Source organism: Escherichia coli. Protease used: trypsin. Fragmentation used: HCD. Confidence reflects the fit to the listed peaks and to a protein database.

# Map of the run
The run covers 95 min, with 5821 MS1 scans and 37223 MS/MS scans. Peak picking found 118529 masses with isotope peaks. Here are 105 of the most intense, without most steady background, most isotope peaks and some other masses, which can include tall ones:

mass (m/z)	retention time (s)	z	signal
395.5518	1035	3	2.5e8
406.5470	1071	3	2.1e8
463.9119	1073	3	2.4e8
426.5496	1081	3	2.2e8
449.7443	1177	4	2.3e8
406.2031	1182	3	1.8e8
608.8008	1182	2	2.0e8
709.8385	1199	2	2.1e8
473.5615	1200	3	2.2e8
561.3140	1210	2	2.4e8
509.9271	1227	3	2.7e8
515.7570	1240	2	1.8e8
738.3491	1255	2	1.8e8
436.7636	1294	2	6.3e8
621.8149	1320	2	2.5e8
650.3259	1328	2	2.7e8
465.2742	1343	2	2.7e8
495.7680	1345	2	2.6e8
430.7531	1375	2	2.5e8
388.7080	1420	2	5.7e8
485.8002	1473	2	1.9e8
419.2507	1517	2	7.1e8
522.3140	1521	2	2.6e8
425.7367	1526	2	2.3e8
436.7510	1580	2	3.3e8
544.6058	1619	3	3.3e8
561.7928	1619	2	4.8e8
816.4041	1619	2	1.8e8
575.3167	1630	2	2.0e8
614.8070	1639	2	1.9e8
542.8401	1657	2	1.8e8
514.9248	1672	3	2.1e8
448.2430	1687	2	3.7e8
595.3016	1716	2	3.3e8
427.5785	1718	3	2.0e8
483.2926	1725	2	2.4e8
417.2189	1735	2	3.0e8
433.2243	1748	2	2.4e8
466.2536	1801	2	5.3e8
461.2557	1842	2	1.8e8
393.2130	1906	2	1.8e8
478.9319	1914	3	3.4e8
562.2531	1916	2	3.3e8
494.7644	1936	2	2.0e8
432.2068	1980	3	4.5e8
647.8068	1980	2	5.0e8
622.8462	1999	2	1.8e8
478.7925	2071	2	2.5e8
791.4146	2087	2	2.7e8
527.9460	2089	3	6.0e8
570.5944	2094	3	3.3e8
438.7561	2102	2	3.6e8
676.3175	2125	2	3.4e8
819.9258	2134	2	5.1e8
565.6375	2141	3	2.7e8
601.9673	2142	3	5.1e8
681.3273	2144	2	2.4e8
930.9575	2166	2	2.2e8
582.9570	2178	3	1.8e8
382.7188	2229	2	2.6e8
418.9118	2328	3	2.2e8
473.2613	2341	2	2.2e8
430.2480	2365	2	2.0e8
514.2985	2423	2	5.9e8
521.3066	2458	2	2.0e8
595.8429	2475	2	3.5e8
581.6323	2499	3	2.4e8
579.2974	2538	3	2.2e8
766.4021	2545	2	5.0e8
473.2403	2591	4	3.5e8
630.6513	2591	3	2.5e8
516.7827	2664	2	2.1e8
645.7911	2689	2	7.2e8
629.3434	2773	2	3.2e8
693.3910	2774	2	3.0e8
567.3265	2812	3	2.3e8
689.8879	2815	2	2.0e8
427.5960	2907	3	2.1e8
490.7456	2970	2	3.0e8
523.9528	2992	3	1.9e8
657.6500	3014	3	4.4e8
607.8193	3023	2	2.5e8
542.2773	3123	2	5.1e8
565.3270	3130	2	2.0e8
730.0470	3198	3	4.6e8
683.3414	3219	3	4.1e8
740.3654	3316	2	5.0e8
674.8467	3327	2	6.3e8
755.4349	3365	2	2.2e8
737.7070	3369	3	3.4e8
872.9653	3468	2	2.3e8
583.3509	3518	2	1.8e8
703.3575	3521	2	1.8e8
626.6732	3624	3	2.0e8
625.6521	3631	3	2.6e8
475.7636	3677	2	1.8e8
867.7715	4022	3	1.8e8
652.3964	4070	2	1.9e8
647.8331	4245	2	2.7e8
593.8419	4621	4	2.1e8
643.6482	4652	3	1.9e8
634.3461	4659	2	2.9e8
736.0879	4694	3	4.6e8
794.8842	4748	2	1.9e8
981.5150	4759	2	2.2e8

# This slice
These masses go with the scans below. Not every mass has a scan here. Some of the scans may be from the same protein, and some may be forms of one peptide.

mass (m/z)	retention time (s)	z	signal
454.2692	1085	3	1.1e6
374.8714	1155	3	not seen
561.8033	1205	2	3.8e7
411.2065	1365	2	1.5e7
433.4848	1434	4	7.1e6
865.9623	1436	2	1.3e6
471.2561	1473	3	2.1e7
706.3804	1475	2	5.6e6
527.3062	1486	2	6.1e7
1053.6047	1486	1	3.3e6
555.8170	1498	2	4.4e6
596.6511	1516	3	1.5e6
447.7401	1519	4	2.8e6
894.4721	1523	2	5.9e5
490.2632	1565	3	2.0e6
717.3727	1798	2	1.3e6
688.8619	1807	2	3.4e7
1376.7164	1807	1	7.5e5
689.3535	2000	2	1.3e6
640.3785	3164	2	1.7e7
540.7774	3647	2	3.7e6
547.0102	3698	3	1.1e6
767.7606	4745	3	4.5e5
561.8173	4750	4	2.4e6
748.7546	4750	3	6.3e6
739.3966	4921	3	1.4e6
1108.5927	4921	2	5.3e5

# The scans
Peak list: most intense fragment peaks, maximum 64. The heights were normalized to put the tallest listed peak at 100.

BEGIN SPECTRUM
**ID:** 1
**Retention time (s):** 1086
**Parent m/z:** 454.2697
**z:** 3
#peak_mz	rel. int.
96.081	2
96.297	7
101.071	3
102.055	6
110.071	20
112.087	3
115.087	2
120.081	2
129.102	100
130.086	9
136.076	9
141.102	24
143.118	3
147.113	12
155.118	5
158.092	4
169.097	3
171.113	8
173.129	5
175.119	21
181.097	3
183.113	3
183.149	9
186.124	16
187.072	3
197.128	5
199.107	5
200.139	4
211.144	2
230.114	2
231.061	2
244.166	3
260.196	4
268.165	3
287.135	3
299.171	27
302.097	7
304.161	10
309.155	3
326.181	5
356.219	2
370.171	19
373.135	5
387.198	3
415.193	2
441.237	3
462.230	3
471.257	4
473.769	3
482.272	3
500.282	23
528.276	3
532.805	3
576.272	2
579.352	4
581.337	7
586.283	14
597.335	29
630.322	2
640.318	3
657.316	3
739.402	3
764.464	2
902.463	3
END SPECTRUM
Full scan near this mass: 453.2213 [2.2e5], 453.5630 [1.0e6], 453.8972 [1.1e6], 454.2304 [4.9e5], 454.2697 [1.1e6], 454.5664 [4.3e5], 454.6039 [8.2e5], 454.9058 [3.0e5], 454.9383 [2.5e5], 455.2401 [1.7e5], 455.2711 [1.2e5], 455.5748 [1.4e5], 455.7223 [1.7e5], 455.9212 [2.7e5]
Interpretation: AKPTQAK[Carbamidomethyl]GVYIK - 0.75
Protein: Large ribosomal subunit protein uL1 (rplA, P0A7L2), if the peptide is right
Labelled peaks: 101.071 is imm. Q | 129.102 is y1-H2O | 130.086 is y1-NH3 | 136.076 is imm. Y | 147.113 is y1 | 183.113 is b2-NH3 | 200.139 is b2 | 260.196 is y2 | 299.171 is b6++ | 473.769 is y8-NH3++ | 532.805 is y9++ | 579.352 is y5 | 581.337 is y10++ | 597.335 is b6 | 764.464 is y6

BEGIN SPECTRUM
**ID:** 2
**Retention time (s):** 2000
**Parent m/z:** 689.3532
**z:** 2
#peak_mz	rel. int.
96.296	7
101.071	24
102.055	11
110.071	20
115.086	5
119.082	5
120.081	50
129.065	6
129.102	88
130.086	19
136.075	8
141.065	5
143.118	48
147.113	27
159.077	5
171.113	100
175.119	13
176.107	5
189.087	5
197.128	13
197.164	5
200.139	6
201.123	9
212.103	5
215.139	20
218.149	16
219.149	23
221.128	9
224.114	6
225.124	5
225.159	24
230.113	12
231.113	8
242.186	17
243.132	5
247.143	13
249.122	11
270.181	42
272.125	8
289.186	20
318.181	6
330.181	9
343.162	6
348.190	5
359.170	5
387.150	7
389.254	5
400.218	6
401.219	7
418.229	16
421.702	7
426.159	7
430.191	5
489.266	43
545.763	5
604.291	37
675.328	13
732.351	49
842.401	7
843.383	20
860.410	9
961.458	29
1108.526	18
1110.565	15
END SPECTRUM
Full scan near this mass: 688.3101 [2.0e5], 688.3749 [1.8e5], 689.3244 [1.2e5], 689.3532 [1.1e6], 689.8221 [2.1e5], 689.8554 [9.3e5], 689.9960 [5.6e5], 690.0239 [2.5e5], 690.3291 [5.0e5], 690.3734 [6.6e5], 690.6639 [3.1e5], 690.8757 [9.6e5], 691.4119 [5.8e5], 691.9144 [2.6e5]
Interpretation: VAVFTQGAN[Deamidated]AEAAK - 0.99
Protein: Large ribosomal subunit protein uL1 (rplA, P0A7L2)
Labelled peaks: 101.071 is imm. Q | 102.055 is imm. E | 120.081 is imm. F | 129.065 is GA internal | 129.102 is y1-H2O | 130.086 is y1-NH3 | 143.118 is a2 | 147.113 is y1 | 171.113 is b2 | 200.139 is y2-H2O | 201.123 is y2-NH3 | 212.103 is TQ-H2O internal | 218.149 is y2 | 219.149 is VF-CO internal | 221.128 is FT-CO internal | 230.113 is TQ internal | 231.113 is FT-H2O internal | 242.186 is a3 | 247.143 is VF internal | 249.122 is FT internal | 270.181 is b3 | 272.125 is AEA internal | 289.186 is y3 | 318.181 is AVF internal | 330.181 is VFT-H2O internal | 343.162 is AEAA internal | 348.190 is VFT internal | 387.150 is AN[Deamidated]AE internal | 400.218 is y4-H2O | 418.229 is y4 | 421.702 is y9-H2O++ | 489.266 is y5 | 545.763 is y11-H2O++ | 604.291 is y6 | 675.328 is y7 | 732.351 is y8 | 842.401 is y9-H2O | 843.383 is y9-NH3 | 860.410 is y9 | 961.458 is y10 | 1108.526 is y11

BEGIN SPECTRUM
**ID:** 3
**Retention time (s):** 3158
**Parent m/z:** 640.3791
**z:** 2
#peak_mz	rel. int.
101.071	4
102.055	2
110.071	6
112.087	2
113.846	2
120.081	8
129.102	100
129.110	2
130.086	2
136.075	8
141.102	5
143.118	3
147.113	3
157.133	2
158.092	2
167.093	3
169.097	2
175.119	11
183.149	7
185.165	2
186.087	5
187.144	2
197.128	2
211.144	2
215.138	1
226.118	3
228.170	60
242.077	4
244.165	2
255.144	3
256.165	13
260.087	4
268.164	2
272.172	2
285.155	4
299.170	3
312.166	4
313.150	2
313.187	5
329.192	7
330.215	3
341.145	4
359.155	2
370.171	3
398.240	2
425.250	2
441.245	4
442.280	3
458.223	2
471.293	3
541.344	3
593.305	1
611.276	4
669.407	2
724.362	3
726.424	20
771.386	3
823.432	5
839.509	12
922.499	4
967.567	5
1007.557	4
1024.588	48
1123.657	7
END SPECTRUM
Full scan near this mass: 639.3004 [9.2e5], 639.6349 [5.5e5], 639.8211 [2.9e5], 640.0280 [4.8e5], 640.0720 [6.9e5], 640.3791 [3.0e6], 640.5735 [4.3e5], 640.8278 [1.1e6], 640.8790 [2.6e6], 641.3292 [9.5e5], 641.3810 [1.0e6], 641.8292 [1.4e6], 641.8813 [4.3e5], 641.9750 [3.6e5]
Interpretation: [Carbamidomethyl]-VVGQLGQVLGPR - 0.85
Protein: Large ribosomal subunit protein uL1 (rplA, P0A7L2)
Labelled peaks: 101.071 is imm. Q | 112.087 is imm. R-NH3 | 129.102 is a1 | 158.092 is y1-NH3 | 175.119 is y1 | 186.087 is GQ internal | 228.170 is a2 | 255.144 is y2-NH3 | 256.165 is b2 | 268.164 is LGP internal | 272.172 is y2 | 285.155 is VGQ internal | 299.170 is GQL internal | 312.166 is y3-NH3 | 313.187 is b3 | 329.192 is y3 | 398.240 is VGQL internal | 425.250 is y4-NH3 | 441.245 is b4 | 442.280 is y4 | 541.344 is y5 | 669.407 is y6 | 726.424 is y7 | 839.509 is y8 | 967.567 is y9 | 1007.557 is y10-NH3 | 1024.588 is y10 | 1123.657 is y11

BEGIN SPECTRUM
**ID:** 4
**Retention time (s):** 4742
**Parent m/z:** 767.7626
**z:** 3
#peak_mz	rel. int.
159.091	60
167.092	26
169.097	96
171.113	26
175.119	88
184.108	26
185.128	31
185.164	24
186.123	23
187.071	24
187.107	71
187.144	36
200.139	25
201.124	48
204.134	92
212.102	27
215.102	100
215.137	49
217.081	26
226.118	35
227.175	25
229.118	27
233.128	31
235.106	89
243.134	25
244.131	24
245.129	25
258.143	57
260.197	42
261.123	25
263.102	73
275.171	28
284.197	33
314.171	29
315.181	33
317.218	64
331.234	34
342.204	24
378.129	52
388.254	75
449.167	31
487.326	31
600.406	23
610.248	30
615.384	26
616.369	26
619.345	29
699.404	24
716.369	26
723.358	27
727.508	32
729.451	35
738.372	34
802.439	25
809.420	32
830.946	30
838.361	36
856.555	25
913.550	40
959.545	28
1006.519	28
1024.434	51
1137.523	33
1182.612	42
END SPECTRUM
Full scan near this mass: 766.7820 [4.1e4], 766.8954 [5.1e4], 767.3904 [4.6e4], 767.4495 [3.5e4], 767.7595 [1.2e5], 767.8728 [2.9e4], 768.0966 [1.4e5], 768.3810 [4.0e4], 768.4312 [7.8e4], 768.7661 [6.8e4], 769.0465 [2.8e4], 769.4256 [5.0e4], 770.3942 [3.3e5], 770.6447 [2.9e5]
Interpretation: VDFDADKLKENLEALLVALK[Carbamidomethyl] - 0.35
Protein: Large ribosomal subunit protein uL1 (rplA, P0A7L2), if the peptide is right
Labelled peaks: 186.123 is y1-H2O | 187.107 is a2 | 204.134 is y1 | 215.102 is b2 | 317.218 is y2 | 388.254 is y3 | 487.326 is y4 | 600.406 is y5

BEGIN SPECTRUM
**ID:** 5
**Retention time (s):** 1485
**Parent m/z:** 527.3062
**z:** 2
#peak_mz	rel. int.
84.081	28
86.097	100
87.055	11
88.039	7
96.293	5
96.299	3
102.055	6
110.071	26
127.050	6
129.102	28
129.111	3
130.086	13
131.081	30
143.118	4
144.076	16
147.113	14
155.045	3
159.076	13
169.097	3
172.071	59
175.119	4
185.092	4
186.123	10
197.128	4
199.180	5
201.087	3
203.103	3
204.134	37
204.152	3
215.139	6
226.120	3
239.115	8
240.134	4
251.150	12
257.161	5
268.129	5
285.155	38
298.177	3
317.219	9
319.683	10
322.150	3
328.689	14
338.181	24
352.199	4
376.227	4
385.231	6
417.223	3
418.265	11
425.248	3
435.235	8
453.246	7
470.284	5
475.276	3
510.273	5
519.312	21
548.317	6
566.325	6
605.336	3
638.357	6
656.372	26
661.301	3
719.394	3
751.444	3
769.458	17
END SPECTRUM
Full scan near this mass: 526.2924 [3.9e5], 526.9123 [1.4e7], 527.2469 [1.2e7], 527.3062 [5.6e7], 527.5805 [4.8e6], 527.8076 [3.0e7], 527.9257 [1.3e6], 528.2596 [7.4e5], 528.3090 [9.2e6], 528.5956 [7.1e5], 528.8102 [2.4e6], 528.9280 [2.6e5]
Interpretation: NGIIHTTIGK - 0.99
Protein: Large ribosomal subunit protein uL1 (rplA, P0A7L2)
Labelled peaks: 84.081 is imm. K-NH3 | 86.097 is imm. L/I | 87.055 is a1 | 110.071 is imm. H | 129.102 is y1-H2O | 130.086 is y1-NH3 | 144.076 is a2 | 147.113 is y1 | 155.045 is b2-NH3 | 172.071 is b2 | 185.092 is TT-H2O internal | 186.123 is y2-H2O | 197.128 is TI-H2O internal | 203.103 is TT internal | 204.134 is y2 | 215.139 is TI internal | 239.115 is HT internal | 251.150 is IH internal | 257.161 is a3 | 268.129 is b3-NH3 | 285.155 is b3 | 317.219 is y3 | 319.683 is y6-H2O++ | 328.689 is y6++ | 352.199 is IHT internal | 376.227 is y7-H2O++ | 385.231 is y7++ | 418.265 is y4 | 453.246 is IHTT internal | 470.284 is y9++ | 519.312 is y5 | 638.357 is y6-H2O | 656.372 is y6 | 751.444 is y7-H2O | 769.458 is y7

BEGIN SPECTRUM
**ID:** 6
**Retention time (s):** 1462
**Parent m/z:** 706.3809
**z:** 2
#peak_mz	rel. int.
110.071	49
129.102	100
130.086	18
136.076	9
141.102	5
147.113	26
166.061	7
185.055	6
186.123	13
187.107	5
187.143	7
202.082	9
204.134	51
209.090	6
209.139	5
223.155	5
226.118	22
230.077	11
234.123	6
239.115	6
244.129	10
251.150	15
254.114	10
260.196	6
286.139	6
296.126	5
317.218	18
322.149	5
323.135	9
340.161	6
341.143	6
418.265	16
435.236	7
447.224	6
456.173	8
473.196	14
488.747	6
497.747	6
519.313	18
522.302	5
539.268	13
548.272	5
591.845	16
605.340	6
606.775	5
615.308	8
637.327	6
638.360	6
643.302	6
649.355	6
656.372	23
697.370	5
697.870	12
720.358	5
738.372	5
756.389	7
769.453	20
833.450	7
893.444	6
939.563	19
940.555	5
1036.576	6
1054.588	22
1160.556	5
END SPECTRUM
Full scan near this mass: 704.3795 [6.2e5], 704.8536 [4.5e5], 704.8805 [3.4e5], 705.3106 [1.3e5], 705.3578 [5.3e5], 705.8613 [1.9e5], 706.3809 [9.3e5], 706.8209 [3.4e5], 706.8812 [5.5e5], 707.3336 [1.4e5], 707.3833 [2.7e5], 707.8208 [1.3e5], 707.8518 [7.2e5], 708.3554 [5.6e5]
Against scan 5, the neutral mass is about 358.15 Da heavier. Shared peaks include scan 5's y1, y2, y3, y4, y5, y6 and y7. Shifted by that mass, divided by the ion's charge: scan 5's b3 to 643.302 (b6 here), y9++ to 649.355 (y12++ here).
Interpretation: NDKN[Deamidated]GIIHTTIGK - 0.99
Protein: Large ribosomal subunit protein uL1 (rplA, P0A7L2)
Labelled peaks: 110.071 is imm. H | 129.102 is y1-H2O | 130.086 is y1-NH3 | 147.113 is y1 | 186.123 is y2-H2O | 187.107 is y2-NH3 | 202.082 is a2 | 204.134 is y2 | 223.155 is IH-CO internal | 230.077 is b2 | 239.115 is HT internal | 244.129 is DK internal | 251.150 is IH internal | 286.139 is N[Deamidated]GI internal | 317.218 is y3 | 340.161 is b3-H2O | 341.143 is b3-NH3 | 418.265 is y4 | 447.224 is b8++ | 456.173 is b4-NH3 | 473.196 is b4 | 488.747 is b9-H2O++ | 497.747 is b9++ | 519.313 is y5 | 539.268 is b10-H2O++ | 548.272 is b10++ | 591.845 is y11++ | 615.308 is a6 | 638.360 is y6-H2O | 643.302 is b6 | 649.355 is y12++ | 656.372 is y6 | 697.370 is parent-H2O++ | 697.870 is parent-NH3++ | 738.372 is b7-H2O | 756.389 is b7 | 769.453 is y7 | 893.444 is b8 | 939.563 is y9 | 1036.576 is y10-H2O | 1054.588 is y10

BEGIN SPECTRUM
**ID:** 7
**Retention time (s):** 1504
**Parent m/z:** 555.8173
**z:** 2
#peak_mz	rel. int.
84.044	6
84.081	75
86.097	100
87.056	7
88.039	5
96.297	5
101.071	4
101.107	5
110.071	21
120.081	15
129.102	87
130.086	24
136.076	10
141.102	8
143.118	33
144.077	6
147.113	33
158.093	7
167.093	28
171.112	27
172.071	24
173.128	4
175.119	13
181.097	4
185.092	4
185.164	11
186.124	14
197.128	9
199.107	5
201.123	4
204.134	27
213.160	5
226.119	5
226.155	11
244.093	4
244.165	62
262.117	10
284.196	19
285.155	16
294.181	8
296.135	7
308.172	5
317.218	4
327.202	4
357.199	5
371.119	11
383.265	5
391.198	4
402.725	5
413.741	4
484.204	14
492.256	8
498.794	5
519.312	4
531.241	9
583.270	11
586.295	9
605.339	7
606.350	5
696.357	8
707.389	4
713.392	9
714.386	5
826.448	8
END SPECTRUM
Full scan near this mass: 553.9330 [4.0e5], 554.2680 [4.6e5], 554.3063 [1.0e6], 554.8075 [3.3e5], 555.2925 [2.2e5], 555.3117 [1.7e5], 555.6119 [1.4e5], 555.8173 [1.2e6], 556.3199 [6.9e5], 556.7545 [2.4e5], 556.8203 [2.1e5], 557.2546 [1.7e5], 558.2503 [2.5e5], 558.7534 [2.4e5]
Relative to scan 5, the neutral mass is about 57.02 Da heavier. The peaks in common include scan 5's b2, b3, y1, y2, y3 and y5. Shifted by that mass, divided by the ion's charge: that scan's y6 to 713.392, y6++ to 357.199, y7++ to 413.741, y9++ to 498.794.
Interpretation: NGIIH[Carbamidomethyl]TTIGK - 0.90
Protein: Large ribosomal subunit protein uL1 (rplA, P0A7L2)
Labelled peaks: 84.081 is imm. K-NH3 | 86.097 is imm. L/I | 87.056 is a1 | 101.107 is imm. K | 110.071 is imm. H | 129.102 is y1-H2O | 130.086 is y1-NH3 | 144.077 is a2 | 147.113 is y1 | 172.071 is b2 | 186.124 is y2-H2O | 204.134 is y2 | 284.196 is GII internal | 285.155 is b3 | 317.218 is y3 | 357.199 is y6++ | 413.741 is y7++ | 498.794 is y9++ | 519.312 is y5 | 713.392 is y6

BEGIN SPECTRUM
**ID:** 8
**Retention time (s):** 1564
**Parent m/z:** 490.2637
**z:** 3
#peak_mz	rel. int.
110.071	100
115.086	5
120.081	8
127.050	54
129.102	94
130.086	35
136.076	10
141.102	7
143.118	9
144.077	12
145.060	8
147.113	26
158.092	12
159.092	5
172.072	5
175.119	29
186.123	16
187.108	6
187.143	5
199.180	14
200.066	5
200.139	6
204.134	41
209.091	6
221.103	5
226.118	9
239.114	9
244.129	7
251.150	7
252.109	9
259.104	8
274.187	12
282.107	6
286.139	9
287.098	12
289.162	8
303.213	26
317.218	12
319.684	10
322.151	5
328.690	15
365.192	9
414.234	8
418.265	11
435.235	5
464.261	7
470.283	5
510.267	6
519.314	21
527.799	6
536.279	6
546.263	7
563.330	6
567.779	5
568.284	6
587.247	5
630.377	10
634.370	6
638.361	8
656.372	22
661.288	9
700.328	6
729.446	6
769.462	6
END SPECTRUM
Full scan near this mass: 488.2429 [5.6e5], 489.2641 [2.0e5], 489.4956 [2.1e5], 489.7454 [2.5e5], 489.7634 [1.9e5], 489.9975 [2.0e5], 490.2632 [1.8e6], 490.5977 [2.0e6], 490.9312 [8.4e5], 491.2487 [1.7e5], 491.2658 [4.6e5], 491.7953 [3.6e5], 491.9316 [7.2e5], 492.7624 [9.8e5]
Relative to scan 6, this peptide measures about 57.02 Da heavier. Shared peaks include scan 6's y1, y2, y3, y4, y5, y6 and y7. Moved by the same mass: that scan's b6 to 700.328.
Interpretation: NDK[Carboxymethyl]NGIIHTTIGK - 0.70
Protein: Large ribosomal subunit protein uL1 (rplA, P0A7L2), if the peptide is right
Labelled peaks: 110.071 is imm. H | 129.102 is y1-H2O | 130.086 is y1-NH3 | 147.113 is y1 | 186.123 is y2-H2O | 187.108 is y2-NH3 | 204.134 is y2 | 317.218 is y3 | 319.684 is y6-H2O++ | 328.690 is y6++ | 418.265 is y4 | 470.283 is y9++ | 519.314 is y5 | 567.779 is b10-H2O++ | 568.284 is b10-H2O++ M+1 | 587.247 is b5 | 638.361 is y6-H2O | 656.372 is y6 | 700.328 is b6 | 769.462 is y7

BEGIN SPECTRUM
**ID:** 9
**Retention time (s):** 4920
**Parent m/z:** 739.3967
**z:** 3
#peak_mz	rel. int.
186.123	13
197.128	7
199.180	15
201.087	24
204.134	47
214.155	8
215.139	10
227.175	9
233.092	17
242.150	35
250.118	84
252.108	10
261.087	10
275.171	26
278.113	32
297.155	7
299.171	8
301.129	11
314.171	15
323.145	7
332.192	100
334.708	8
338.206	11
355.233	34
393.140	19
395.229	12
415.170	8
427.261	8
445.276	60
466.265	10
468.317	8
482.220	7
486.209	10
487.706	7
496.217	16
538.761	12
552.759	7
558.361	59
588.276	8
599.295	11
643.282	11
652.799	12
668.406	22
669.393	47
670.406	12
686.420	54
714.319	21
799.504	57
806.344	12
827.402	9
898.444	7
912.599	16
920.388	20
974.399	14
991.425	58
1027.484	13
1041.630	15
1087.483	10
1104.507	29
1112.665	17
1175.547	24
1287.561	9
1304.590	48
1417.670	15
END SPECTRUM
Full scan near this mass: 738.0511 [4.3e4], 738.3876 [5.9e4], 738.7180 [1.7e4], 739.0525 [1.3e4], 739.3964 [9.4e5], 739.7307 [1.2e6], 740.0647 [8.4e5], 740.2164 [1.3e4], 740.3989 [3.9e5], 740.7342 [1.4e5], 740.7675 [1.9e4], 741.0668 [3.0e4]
Interpretation: NYDIYHNALAELIQLLGAGK - 0.98
Protein: Methyl-accepting chemotaxis protein I (tsr, P02942)
Labelled peaks: 186.123 is y2-H2O | 199.180 is LI-CO internal | 201.087 is AE internal | 204.134 is y2 | 214.155 is IQ-CO internal | 227.175 is LI internal | 242.150 is IQ internal | 250.118 is a2 | 252.108 is HN internal | 261.087 is b2-NH3 | 275.171 is y3 | 278.113 is b2 | 299.171 is NAL internal | 301.129 is YH internal | 314.171 is LAE internal | 323.145 is HNA internal | 332.192 is y4 | 355.233 is LIQ internal | 393.140 is b3 | 415.170 is YHN internal | 445.276 is y5 | 468.317 is LIQL internal | 486.209 is YHNA internal | 487.706 is b8-NH3++ | 496.217 is b8++ | 552.759 is b9++ | 558.361 is y6 | 588.276 is b10++ | 652.799 is b11++ | 669.393 is y7-NH3 | 686.420 is y7 | 799.504 is y8 | 806.344 is b6 | 920.388 is b7 | 974.399 is b8-NH3 | 991.425 is b8 | 1041.630 is y10 | 1087.483 is b9-NH3 | 1104.507 is b9 | 1112.665 is y11 | 1175.547 is b10 | 1287.561 is b11-NH3 | 1304.590 is b11 | 1417.670 is b12

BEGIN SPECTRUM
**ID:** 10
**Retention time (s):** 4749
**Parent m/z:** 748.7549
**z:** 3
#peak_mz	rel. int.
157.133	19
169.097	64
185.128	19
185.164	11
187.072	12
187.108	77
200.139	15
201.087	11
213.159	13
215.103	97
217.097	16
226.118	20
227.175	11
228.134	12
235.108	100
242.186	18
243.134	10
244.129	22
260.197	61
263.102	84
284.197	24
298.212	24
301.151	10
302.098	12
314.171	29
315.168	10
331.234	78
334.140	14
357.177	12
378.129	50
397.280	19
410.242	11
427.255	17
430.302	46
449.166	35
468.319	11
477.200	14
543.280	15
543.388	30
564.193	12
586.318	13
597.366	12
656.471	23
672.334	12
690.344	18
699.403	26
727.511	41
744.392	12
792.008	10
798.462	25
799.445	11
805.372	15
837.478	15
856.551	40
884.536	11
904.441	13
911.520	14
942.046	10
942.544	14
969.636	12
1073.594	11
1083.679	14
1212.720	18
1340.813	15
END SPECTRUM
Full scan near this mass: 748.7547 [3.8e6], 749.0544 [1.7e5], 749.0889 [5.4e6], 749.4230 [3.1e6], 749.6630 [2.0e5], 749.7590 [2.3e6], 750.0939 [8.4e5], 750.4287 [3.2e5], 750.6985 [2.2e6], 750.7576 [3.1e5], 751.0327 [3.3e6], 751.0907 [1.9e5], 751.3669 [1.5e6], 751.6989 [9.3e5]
Interpretation: VDFDADKLKENLEALLVALK - 0.99
Protein: Large ribosomal subunit protein uL1 (rplA, P0A7L2)
Labelled peaks: 187.108 is a2 | 215.103 is b2 | 242.186 is y2-H2O | 260.197 is y2 | 284.197 is LVA internal | 298.212 is ALL internal | 302.098 is DAD internal | 314.171 is LEA internal | 315.168 is ADK internal | 331.234 is y3 | 334.140 is FDA internal | 357.177 is ENL internal | 378.129 is DFD internal | 397.280 is ALLV internal | 427.255 is LEAL internal | 430.302 is y4 | 449.166 is DFDA internal | 477.200 is b4 | 543.388 is y5 | 656.471 is y6 | 727.511 is y7 | 856.551 is y8 | 884.536 is y16++ | 904.441 is b8 | 942.046 is y17++ | 942.544 is y17++ M+1 | 969.636 is y9 | 1083.679 is y10 | 1212.720 is y11 | 1340.813 is y12

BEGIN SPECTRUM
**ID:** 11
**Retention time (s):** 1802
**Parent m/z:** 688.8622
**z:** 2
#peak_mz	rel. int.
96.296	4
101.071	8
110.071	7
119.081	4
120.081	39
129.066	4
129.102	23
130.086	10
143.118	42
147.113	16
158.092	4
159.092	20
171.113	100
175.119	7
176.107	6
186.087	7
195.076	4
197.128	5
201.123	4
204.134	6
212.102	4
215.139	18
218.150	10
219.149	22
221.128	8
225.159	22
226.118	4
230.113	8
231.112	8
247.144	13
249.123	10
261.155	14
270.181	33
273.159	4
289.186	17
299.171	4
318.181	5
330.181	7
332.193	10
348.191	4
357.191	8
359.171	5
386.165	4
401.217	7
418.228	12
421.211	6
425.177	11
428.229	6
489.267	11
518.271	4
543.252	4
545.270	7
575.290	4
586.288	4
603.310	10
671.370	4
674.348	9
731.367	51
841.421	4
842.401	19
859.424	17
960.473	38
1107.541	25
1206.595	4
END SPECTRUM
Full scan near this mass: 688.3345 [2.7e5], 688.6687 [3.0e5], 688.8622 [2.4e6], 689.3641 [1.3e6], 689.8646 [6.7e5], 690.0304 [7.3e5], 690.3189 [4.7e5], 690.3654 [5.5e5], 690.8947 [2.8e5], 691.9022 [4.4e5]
Against scan 2, the neutral mass is about 0.98 Da lighter. Shared peaks include scan 2's b2, b3, y1, y2, y3, y4 and y5. Shifted by that mass: that scan's y6 to 603.310, y7 to 674.348, y8 to 731.367, y9 to 859.424, y10 to 960.473.
Interpretation: VAVFTQGANAEAAK - 0.99
Protein: Large ribosomal subunit protein uL1 (rplA, P0A7L2)
Labelled peaks: 101.071 is imm. Q | 120.081 is imm. F | 129.066 is GA internal | 129.102 is y1-H2O | 130.086 is y1-NH3 | 143.118 is a2 | 147.113 is y1 | 158.092 is QG-CO internal | 171.113 is b2 | 186.087 is QG internal | 201.123 is y2-NH3 | 212.102 is TQ-H2O internal | 218.150 is y2 | 219.149 is VF-CO internal | 221.128 is FT-CO internal | 230.113 is TQ internal | 231.112 is FT-H2O internal | 247.144 is VF internal | 249.123 is FT internal | 270.181 is b3 | 289.186 is y3 | 318.181 is AVF internal | 330.181 is VFT-H2O internal | 348.191 is VFT internal | 386.165 is ANAE internal | 418.228 is y4 | 421.211 is y9-H2O++ | 489.267 is y5 | 545.270 is y11-H2O++ | 586.288 is y6-NH3 | 603.310 is y6 | 674.348 is y7 | 731.367 is y8 | 841.421 is y9-H2O | 842.401 is y9-NH3 | 859.424 is y9 | 960.473 is y10 | 1107.541 is y11

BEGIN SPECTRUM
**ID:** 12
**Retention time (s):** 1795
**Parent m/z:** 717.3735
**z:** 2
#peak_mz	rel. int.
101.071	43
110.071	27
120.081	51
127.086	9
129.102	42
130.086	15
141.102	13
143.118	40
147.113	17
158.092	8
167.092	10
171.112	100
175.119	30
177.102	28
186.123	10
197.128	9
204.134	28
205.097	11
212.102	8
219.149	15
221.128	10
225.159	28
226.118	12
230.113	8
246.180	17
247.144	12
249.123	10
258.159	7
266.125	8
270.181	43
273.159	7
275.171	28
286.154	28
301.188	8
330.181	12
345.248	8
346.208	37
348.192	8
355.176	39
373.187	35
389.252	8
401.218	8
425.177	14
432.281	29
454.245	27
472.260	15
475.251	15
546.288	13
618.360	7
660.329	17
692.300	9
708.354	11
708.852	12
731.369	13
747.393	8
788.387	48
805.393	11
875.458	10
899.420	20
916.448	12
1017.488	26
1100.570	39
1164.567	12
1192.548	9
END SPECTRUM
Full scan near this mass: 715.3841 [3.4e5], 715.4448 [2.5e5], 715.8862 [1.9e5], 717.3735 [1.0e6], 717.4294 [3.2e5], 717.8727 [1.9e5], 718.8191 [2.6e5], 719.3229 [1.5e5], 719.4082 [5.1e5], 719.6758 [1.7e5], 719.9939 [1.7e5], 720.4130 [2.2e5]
Interpretation: unknown

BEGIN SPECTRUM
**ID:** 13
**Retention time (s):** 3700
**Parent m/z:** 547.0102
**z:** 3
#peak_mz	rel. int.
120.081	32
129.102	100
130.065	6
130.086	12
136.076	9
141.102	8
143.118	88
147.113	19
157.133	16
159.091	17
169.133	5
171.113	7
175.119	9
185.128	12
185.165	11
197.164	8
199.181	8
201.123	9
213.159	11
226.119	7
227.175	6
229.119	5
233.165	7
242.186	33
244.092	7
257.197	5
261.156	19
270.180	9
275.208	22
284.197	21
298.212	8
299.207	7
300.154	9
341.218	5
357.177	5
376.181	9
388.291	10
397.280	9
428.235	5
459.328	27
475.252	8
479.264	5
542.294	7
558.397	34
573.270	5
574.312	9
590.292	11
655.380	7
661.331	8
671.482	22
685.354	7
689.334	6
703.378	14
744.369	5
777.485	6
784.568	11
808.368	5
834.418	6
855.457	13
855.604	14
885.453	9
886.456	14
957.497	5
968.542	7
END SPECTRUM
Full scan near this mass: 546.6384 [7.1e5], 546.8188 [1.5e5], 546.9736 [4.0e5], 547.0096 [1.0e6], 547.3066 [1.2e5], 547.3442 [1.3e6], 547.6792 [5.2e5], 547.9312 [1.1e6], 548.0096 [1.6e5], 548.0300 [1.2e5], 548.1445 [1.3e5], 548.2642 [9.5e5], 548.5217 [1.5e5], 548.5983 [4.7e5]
Interpretation: [Carbamidomethyl]-LKENLEALLVALKK - 0.80
Protein: Large ribosomal subunit protein uL1 (rplA, P0A7L2), if the peptide is right
Labelled peaks: 129.102 is y1-H2O | 130.086 is y1-NH3 | 141.102 is b2-H2O++ | 143.118 is a1 | 147.113 is y1 | 171.113 is b1 | 257.197 is y2-H2O | 275.208 is y2 | 284.197 is LVA internal | 298.212 is ALL internal | 299.207 is b2 | 357.177 is ENL internal | 388.291 is y3 | 397.280 is ALLV internal | 428.235 is b7++ | 459.328 is y4 | 542.294 is b4 | 558.397 is y5 | 655.380 is b5 | 671.482 is y6 | 784.568 is y7 | 855.457 is b7 | 855.604 is y8 | 968.542 is b8

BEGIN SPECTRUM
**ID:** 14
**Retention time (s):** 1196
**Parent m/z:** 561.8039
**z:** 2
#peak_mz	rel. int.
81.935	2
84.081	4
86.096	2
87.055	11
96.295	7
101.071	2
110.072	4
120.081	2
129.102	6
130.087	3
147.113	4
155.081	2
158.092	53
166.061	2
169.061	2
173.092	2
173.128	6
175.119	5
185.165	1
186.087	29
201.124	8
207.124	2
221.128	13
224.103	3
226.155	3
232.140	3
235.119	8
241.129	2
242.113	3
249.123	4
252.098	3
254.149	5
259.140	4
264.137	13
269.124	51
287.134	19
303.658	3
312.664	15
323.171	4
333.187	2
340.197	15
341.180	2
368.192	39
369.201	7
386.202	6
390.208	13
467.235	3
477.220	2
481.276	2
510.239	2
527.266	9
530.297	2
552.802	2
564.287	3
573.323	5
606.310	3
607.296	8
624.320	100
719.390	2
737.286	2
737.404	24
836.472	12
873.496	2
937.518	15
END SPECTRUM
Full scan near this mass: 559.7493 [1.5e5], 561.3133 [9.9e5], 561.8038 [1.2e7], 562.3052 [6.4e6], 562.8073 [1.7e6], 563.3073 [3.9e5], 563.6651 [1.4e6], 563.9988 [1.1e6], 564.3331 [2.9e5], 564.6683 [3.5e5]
Interpretation: [Carbamidomethyl]-GATVLPHGTGR - 0.70
Protein: Large ribosomal subunit protein uL1 (rplA, P0A7L2), if the peptide is right
Labelled peaks: 86.096 is imm. L/I | 87.055 is a1 | 110.072 is imm. H | 155.081 is AT-H2O internal | 158.092 is a2 | 173.092 is AT internal | 173.128 is TV-CO internal | 175.119 is y1 | 186.087 is b2 | 201.124 is TV internal | 207.124 is PH-CO internal | 232.140 is y2 | 235.119 is PH internal | 259.140 is a3 | 264.137 is y5++ | 269.124 is b3-H2O | 287.134 is b3 | 303.658 is y6-H2O++ | 312.664 is y6++ | 333.187 is y3 | 368.192 is b4-H2O | 386.202 is b4 | 390.208 is y4 | 481.276 is b5-H2O | 510.239 is y5-NH3 | 527.266 is y5 | 552.802 is parent-H2O++ | 606.310 is y6-H2O | 607.296 is y6-NH3 | 624.320 is y6 | 719.390 is y7-H2O | 737.404 is y7 | 836.472 is y8 | 937.518 is y9

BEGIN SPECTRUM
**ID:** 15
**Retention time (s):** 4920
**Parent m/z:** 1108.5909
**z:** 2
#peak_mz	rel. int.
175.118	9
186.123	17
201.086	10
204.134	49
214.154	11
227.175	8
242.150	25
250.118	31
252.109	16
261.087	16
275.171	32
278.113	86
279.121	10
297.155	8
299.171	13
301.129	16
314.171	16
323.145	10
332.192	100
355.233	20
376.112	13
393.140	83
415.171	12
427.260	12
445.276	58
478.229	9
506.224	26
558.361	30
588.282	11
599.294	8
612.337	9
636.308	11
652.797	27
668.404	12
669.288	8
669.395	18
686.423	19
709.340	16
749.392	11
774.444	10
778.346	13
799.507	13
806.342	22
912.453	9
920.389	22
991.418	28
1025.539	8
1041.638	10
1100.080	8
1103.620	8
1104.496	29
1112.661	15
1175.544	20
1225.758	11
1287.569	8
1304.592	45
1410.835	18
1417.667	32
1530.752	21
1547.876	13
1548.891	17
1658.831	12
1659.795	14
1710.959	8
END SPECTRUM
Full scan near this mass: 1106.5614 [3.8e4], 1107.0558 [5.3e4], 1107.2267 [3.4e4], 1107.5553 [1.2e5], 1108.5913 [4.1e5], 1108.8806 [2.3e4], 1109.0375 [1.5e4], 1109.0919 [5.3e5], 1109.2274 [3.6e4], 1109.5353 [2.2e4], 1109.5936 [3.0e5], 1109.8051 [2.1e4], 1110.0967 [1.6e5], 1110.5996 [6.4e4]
The same neutral mass as scan 9, at another charge and at about the same time. Shared peaks include scan 9's y3, y4, y5, y6, y7, y8, y10 and y11.
Interpretation: NYDIYHNALAELIQLLGAGK - 0.99
Protein: Methyl-accepting chemotaxis protein I (tsr, P02942)
Labelled peaks: 186.123 is y2-H2O | 201.086 is AE internal | 204.134 is y2 | 214.154 is IQ-CO internal | 227.175 is LI internal | 242.150 is IQ internal | 250.118 is a2 | 252.109 is HN internal | 261.087 is b2-NH3 | 275.171 is y3 | 278.113 is b2 | 299.171 is NAL internal | 301.129 is YH internal | 314.171 is LAE internal | 323.145 is HNA internal | 332.192 is y4 | 355.233 is LIQ internal | 376.112 is b3-NH3 | 393.140 is b3 | 415.171 is YHN internal | 445.276 is y5 | 478.229 is a4 | 506.224 is b4 | 558.361 is y6 | 588.282 is b10++ | 652.797 is b11++ | 669.288 is b5 | 669.395 is y7-NH3 | 686.423 is y7 | 709.340 is b12++ | 774.444 is y15++ | 778.346 is a6 | 799.507 is y8 | 806.342 is b6 | 920.389 is b7 | 991.418 is b8 | 1041.638 is y10 | 1100.080 is parent-NH3++ | 1104.496 is b9 | 1112.661 is y11 | 1175.544 is b10 | 1225.758 is y12 | 1287.569 is b11-NH3 | 1304.592 is b11 | 1410.835 is y14 | 1417.667 is b12 | 1530.752 is b13 | 1547.876 is y15 | 1548.891 is y15 M+1 | 1658.831 is b14 | 1710.959 is y16

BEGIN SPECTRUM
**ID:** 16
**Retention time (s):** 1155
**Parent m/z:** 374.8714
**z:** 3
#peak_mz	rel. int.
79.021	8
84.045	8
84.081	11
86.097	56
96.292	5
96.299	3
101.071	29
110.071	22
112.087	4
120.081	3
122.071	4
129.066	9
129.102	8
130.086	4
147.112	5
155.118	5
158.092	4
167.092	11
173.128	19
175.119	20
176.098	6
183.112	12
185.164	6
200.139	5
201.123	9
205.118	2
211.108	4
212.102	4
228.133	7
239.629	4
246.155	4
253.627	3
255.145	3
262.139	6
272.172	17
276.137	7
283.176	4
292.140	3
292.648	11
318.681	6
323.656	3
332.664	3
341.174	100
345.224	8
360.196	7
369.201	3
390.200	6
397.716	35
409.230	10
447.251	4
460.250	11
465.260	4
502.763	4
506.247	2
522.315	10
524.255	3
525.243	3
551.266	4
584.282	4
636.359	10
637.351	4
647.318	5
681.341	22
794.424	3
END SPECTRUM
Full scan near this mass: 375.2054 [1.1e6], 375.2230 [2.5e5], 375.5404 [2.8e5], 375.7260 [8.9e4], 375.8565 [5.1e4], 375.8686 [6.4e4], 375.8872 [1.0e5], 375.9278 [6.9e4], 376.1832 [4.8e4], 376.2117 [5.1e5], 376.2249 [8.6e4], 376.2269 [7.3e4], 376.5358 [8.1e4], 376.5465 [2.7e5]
Interpretation: GATVLPH[Carbamidomethyl]GTGR - 0.70
Protein: Large ribosomal subunit protein uL1 (rplA, P0A7L2), if the peptide is right
Labelled peaks: 86.097 is imm. L/I | 101.071 is a2 | 110.071 is imm. H | 112.087 is imm. R-NH3 | 129.066 is b2 | 158.092 is y1-NH3 | 173.128 is TV-CO internal | 175.119 is y1 | 183.112 is TV-H2O internal | 201.123 is TV internal | 212.102 is b3-H2O | 292.140 is PH[Carbamidomethyl] internal | 292.648 is y5++ | 332.664 is y6-NH3++ | 341.174 is y6++ | 397.716 is y7++ | 447.251 is y8++ | 584.282 is y5 | 681.341 is y6 | 794.424 is y7

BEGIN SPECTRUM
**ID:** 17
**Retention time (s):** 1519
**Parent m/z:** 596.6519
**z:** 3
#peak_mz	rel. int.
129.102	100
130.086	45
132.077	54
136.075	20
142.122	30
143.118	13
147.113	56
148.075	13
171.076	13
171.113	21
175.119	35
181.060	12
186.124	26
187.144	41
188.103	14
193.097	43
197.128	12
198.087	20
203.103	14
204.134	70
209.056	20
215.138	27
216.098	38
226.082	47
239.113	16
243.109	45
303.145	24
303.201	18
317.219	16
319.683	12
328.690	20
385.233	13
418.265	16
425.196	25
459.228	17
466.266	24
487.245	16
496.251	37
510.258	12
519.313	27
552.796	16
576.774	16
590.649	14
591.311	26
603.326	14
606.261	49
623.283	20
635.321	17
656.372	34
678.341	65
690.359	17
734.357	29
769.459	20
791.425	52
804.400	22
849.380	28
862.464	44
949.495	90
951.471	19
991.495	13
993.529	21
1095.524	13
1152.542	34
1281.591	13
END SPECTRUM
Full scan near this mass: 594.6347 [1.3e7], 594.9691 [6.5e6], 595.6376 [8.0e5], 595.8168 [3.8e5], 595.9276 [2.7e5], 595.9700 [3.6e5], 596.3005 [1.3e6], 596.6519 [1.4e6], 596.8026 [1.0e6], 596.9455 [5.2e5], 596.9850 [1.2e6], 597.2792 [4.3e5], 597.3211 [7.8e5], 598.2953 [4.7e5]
Compared with scan 7, this peptide measures about 677.31 Da heavier. Recurring here: that scan's y1, y2, y3 and y5. Moved by the same mass: that scan's b2 to 849.380 (b6 here).
Interpretation: YRNDK[Carboxymethyl]NGIIHTTIGK - 0.70
Protein: Large ribosomal subunit protein uL1 (rplA, P0A7L2), if the peptide is right
Labelled peaks: 129.102 is y1-H2O | 130.086 is y1-NH3 | 136.075 is imm. Y | 147.113 is y1 | 186.124 is y2-H2O | 204.134 is y2 | 303.145 is b2-NH3 | 317.219 is y3 | 319.683 is y6-H2O++ | 328.690 is y6++ | 385.233 is y7++ | 418.265 is y4 | 425.196 is b6++ | 519.313 is y5 | 590.649 is parent-H2O+++ | 635.321 is b10++ | 656.372 is y6 | 769.459 is y7 | 849.380 is b6

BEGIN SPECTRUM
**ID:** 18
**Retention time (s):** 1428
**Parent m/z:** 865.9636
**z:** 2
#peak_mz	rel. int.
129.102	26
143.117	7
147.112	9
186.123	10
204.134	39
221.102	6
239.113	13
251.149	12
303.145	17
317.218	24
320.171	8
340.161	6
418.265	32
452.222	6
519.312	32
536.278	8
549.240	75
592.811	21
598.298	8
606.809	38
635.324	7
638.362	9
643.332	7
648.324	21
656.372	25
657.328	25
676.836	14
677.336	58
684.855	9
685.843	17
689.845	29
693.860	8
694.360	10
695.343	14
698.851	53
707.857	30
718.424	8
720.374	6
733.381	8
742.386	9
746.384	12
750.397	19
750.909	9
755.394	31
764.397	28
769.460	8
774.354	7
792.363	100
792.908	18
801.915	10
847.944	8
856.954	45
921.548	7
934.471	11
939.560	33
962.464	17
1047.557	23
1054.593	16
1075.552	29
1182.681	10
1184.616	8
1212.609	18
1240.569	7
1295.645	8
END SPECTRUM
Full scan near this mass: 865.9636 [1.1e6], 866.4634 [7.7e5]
Compared with scan 6, the neutral mass is about 319.17 Da heavier. The peaks in common include that scan's y2, y3, y4, y5, y6, y7, y9 and y10. Moved by the same mass: scan 6's b2 to 549.240 (b4 here), b4 to 792.363 (b6 here), b6 to 962.464 (b8 here), b7 to 1075.552 (b9 here), b8 to 1212.609 (b10 here).
Interpretation: YRNDKN[Deamidated]GIIHTTIGK - 0.99
Protein: Large ribosomal subunit protein uL1 (rplA, P0A7L2)
Labelled peaks: 129.102 is y1-H2O | 147.112 is y1 | 186.123 is y2-H2O | 204.134 is y2 | 221.102 is HT-H2O internal | 239.113 is HT internal | 251.149 is IH internal | 303.145 is b2-NH3 | 317.218 is y3 | 320.171 is b2 | 340.161 is HTT internal | 418.265 is y4 | 519.312 is y5 | 549.240 is b4 | 598.298 is b10-NH3++ | 606.809 is b10++ | 638.362 is y6-H2O | 648.324 is b11-H2O++ | 656.372 is y6 | 657.328 is b11++ | 677.336 is b5 | 698.851 is b12-H2O++ | 707.857 is b12++ | 755.394 is b13-H2O++ | 764.397 is b13++ | 769.460 is y7 | 774.354 is b6-H2O | 792.363 is b6 | 792.908 is b14++ | 856.954 is parent-H2O++ | 921.548 is y9-H2O | 934.471 is a8 | 939.560 is y9 | 962.464 is b8 | 1047.557 is a9 | 1054.593 is y10 | 1075.552 is b9 | 1182.681 is y11 | 1184.616 is a10 | 1212.609 is b10 | 1295.645 is b11-H2O

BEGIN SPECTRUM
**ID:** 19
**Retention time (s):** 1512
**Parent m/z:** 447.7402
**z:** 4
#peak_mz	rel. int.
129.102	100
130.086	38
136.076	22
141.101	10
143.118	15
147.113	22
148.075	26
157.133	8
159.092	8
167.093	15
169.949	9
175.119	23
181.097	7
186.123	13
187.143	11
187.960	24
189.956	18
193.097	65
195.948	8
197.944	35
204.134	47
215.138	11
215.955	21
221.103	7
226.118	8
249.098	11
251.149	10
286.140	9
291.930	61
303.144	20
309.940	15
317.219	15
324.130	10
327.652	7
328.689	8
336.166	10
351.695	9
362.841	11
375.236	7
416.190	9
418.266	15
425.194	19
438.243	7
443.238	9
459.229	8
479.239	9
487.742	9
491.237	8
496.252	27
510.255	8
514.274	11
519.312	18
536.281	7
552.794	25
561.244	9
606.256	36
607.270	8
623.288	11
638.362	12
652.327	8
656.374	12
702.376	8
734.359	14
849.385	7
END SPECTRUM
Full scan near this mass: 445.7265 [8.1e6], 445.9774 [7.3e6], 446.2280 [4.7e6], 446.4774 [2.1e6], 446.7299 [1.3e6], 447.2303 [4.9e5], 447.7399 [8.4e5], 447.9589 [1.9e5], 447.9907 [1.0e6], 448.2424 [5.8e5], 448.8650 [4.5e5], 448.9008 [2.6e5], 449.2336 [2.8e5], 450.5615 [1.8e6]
Compared with scan 18, the neutral mass is about 57.02 Da heavier. Shared peaks include scan 18's y1, y2, y3, y4, y5 and y6. Shifted by that mass: that scan's b6 to 849.385.
Interpretation: YRNDK[Carboxymethyl]NGIIHTTIGK - 0.70
Protein: Large ribosomal subunit protein uL1 (rplA, P0A7L2), if the peptide is right
Labelled peaks: 129.102 is y1-H2O | 130.086 is y1-NH3 | 136.076 is imm. Y | 147.113 is y1 | 186.123 is y2-H2O | 204.134 is y2 | 303.144 is b2-NH3 | 317.219 is y3 | 328.689 is y6++ | 416.190 is b6-H2O++ | 418.266 is y4 | 425.194 is b6++ | 443.238 is parent-H2O++++ | 519.312 is y5 | 638.362 is y6-H2O | 656.374 is y6 | 849.385 is b6

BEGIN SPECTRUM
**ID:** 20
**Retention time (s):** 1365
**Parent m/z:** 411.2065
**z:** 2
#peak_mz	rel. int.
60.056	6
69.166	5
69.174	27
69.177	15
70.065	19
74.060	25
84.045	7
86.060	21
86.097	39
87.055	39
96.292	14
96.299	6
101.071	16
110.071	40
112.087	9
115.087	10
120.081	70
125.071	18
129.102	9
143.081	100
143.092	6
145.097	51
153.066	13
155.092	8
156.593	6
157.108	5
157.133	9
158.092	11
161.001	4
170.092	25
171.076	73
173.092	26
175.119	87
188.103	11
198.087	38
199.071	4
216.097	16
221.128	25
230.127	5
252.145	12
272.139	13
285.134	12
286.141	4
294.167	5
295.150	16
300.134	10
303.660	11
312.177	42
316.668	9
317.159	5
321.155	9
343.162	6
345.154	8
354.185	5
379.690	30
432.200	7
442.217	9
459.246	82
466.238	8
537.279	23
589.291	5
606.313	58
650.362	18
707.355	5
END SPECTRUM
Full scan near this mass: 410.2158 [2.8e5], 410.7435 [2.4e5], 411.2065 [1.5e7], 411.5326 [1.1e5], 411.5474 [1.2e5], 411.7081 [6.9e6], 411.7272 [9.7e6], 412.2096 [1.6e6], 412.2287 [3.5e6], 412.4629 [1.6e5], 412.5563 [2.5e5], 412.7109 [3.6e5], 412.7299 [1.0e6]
Interpretation: no confident match

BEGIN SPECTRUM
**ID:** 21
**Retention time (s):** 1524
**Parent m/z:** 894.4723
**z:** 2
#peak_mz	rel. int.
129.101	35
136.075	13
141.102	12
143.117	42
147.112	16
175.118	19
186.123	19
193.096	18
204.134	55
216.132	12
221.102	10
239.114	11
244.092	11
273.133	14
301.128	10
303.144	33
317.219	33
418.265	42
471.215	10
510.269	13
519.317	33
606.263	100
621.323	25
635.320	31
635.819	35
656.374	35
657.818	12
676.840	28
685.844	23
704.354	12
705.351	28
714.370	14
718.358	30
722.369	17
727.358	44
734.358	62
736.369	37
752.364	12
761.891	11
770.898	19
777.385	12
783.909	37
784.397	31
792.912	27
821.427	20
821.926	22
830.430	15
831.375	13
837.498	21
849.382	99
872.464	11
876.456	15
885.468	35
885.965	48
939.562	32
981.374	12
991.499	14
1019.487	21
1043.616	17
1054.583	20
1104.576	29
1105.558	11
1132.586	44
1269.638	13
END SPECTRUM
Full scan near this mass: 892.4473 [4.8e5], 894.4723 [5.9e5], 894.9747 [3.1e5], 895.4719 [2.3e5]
Against scan 18, the neutral mass is about 57.02 Da heavier. The peaks in common include that scan's y1, y2, y3, y4, y5, y6 and y9. Moved by the same mass, divided by the ion's charge: scan 18's b6 to 849.382, b8 to 1019.487, b9 to 1132.586, b10 to 1269.638, b10++ to 635.320.
Interpretation: YRNDK[Carboxymethyl]NGIIHTTIGK - 0.70
Protein: Large ribosomal subunit protein uL1 (rplA, P0A7L2), if the peptide is right
Labelled peaks: 129.101 is y1-H2O | 136.075 is imm. Y | 147.112 is y1 | 186.123 is y2-H2O | 204.134 is y2 | 221.102 is HT-H2O internal | 239.114 is HT internal | 303.144 is b2-NH3 | 317.219 is y3 | 418.265 is y4 | 519.317 is y5 | 635.320 is b10++ | 635.819 is b10++ M+1 | 656.374 is y6 | 676.840 is b11-H2O++ | 685.844 is b11++ | 727.358 is b12-H2O++ | 736.369 is b12++ | 783.909 is b13-H2O++ | 784.397 is b13-NH3++ | 792.912 is b13++ | 821.427 is b14++ | 821.926 is b14++ M+1 | 831.375 is b6-H2O | 849.382 is b6 | 885.468 is parent-H2O++ | 885.965 is parent-NH3++ | 939.562 is y9 | 991.499 is a8 | 1019.487 is b8 | 1104.576 is a9 | 1132.586 is b9 | 1269.638 is b10

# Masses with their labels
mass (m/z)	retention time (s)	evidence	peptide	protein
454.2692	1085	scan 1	AKPTQAK[Carbamidomethyl]GVYIK (uncertain)	rplA, if the peptide is right
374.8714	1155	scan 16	GATVLPH[Carbamidomethyl]GTGR (uncertain)	rplA, if the peptide is right
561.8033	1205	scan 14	[Carbamidomethyl]-GATVLPHGTGR (uncertain)	rplA, if the peptide is right
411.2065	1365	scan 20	not assigned	-
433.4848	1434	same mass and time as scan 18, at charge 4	YRNDKN[Deamidated]GIIHTTIGK	rplA
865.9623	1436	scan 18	YRNDKN[Deamidated]GIIHTTIGK	rplA
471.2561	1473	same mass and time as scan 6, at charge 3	NDKN[Deamidated]GIIHTTIGK	rplA
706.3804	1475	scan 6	NDKN[Deamidated]GIIHTTIGK	rplA
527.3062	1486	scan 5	NGIIHTTIGK	rplA
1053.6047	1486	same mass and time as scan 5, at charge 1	NGIIHTTIGK	rplA
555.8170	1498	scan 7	NGIIH[Carbamidomethyl]TTIGK	rplA
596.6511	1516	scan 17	YRNDK[Carboxymethyl]NGIIHTTIGK (uncertain)	rplA, if the peptide is right
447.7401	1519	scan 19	YRNDK[Carboxymethyl]NGIIHTTIGK (uncertain)	rplA, if the peptide is right
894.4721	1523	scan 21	YRNDK[Carboxymethyl]NGIIHTTIGK (uncertain)	rplA, if the peptide is right
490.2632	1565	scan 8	NDK[Carboxymethyl]NGIIHTTIGK (uncertain)	rplA, if the peptide is right
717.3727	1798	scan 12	not assigned	-
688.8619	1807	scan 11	VAVFTQGANAEAAK	rplA
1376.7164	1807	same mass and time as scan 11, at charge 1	VAVFTQGANAEAAK	rplA
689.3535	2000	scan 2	VAVFTQGAN[Deamidated]AEAAK	rplA
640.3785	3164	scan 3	[Carbamidomethyl]-VVGQLGQVLGPR	rplA
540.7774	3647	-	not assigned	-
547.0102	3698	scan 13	[Carbamidomethyl]-LKENLEALLVALKK (uncertain)	rplA, if the peptide is right
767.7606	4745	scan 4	VDFDADKLKENLEALLVALK[Carbamidomethyl] (only a guess)	rplA, if the peptide is right
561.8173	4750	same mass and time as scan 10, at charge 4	VDFDADKLKENLEALLVALK	rplA
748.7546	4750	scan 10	VDFDADKLKENLEALLVALK	rplA
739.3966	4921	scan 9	NYDIYHNALAELIQLLGAGK	tsr
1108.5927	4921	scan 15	NYDIYHNALAELIQLLGAGK	tsr

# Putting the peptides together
- Scans 2, 3, 5, 6, 7, 10, 11 and 18: 6 peptides of Large ribosomal subunit protein uL1 (rplA, P0A7L2). These scans cover residues 75-88, 123-134 and 163-197 of its 234 residues. Scans 1, 4, 8, 13, 14, 16, 17, 19 and 21 may belong here too.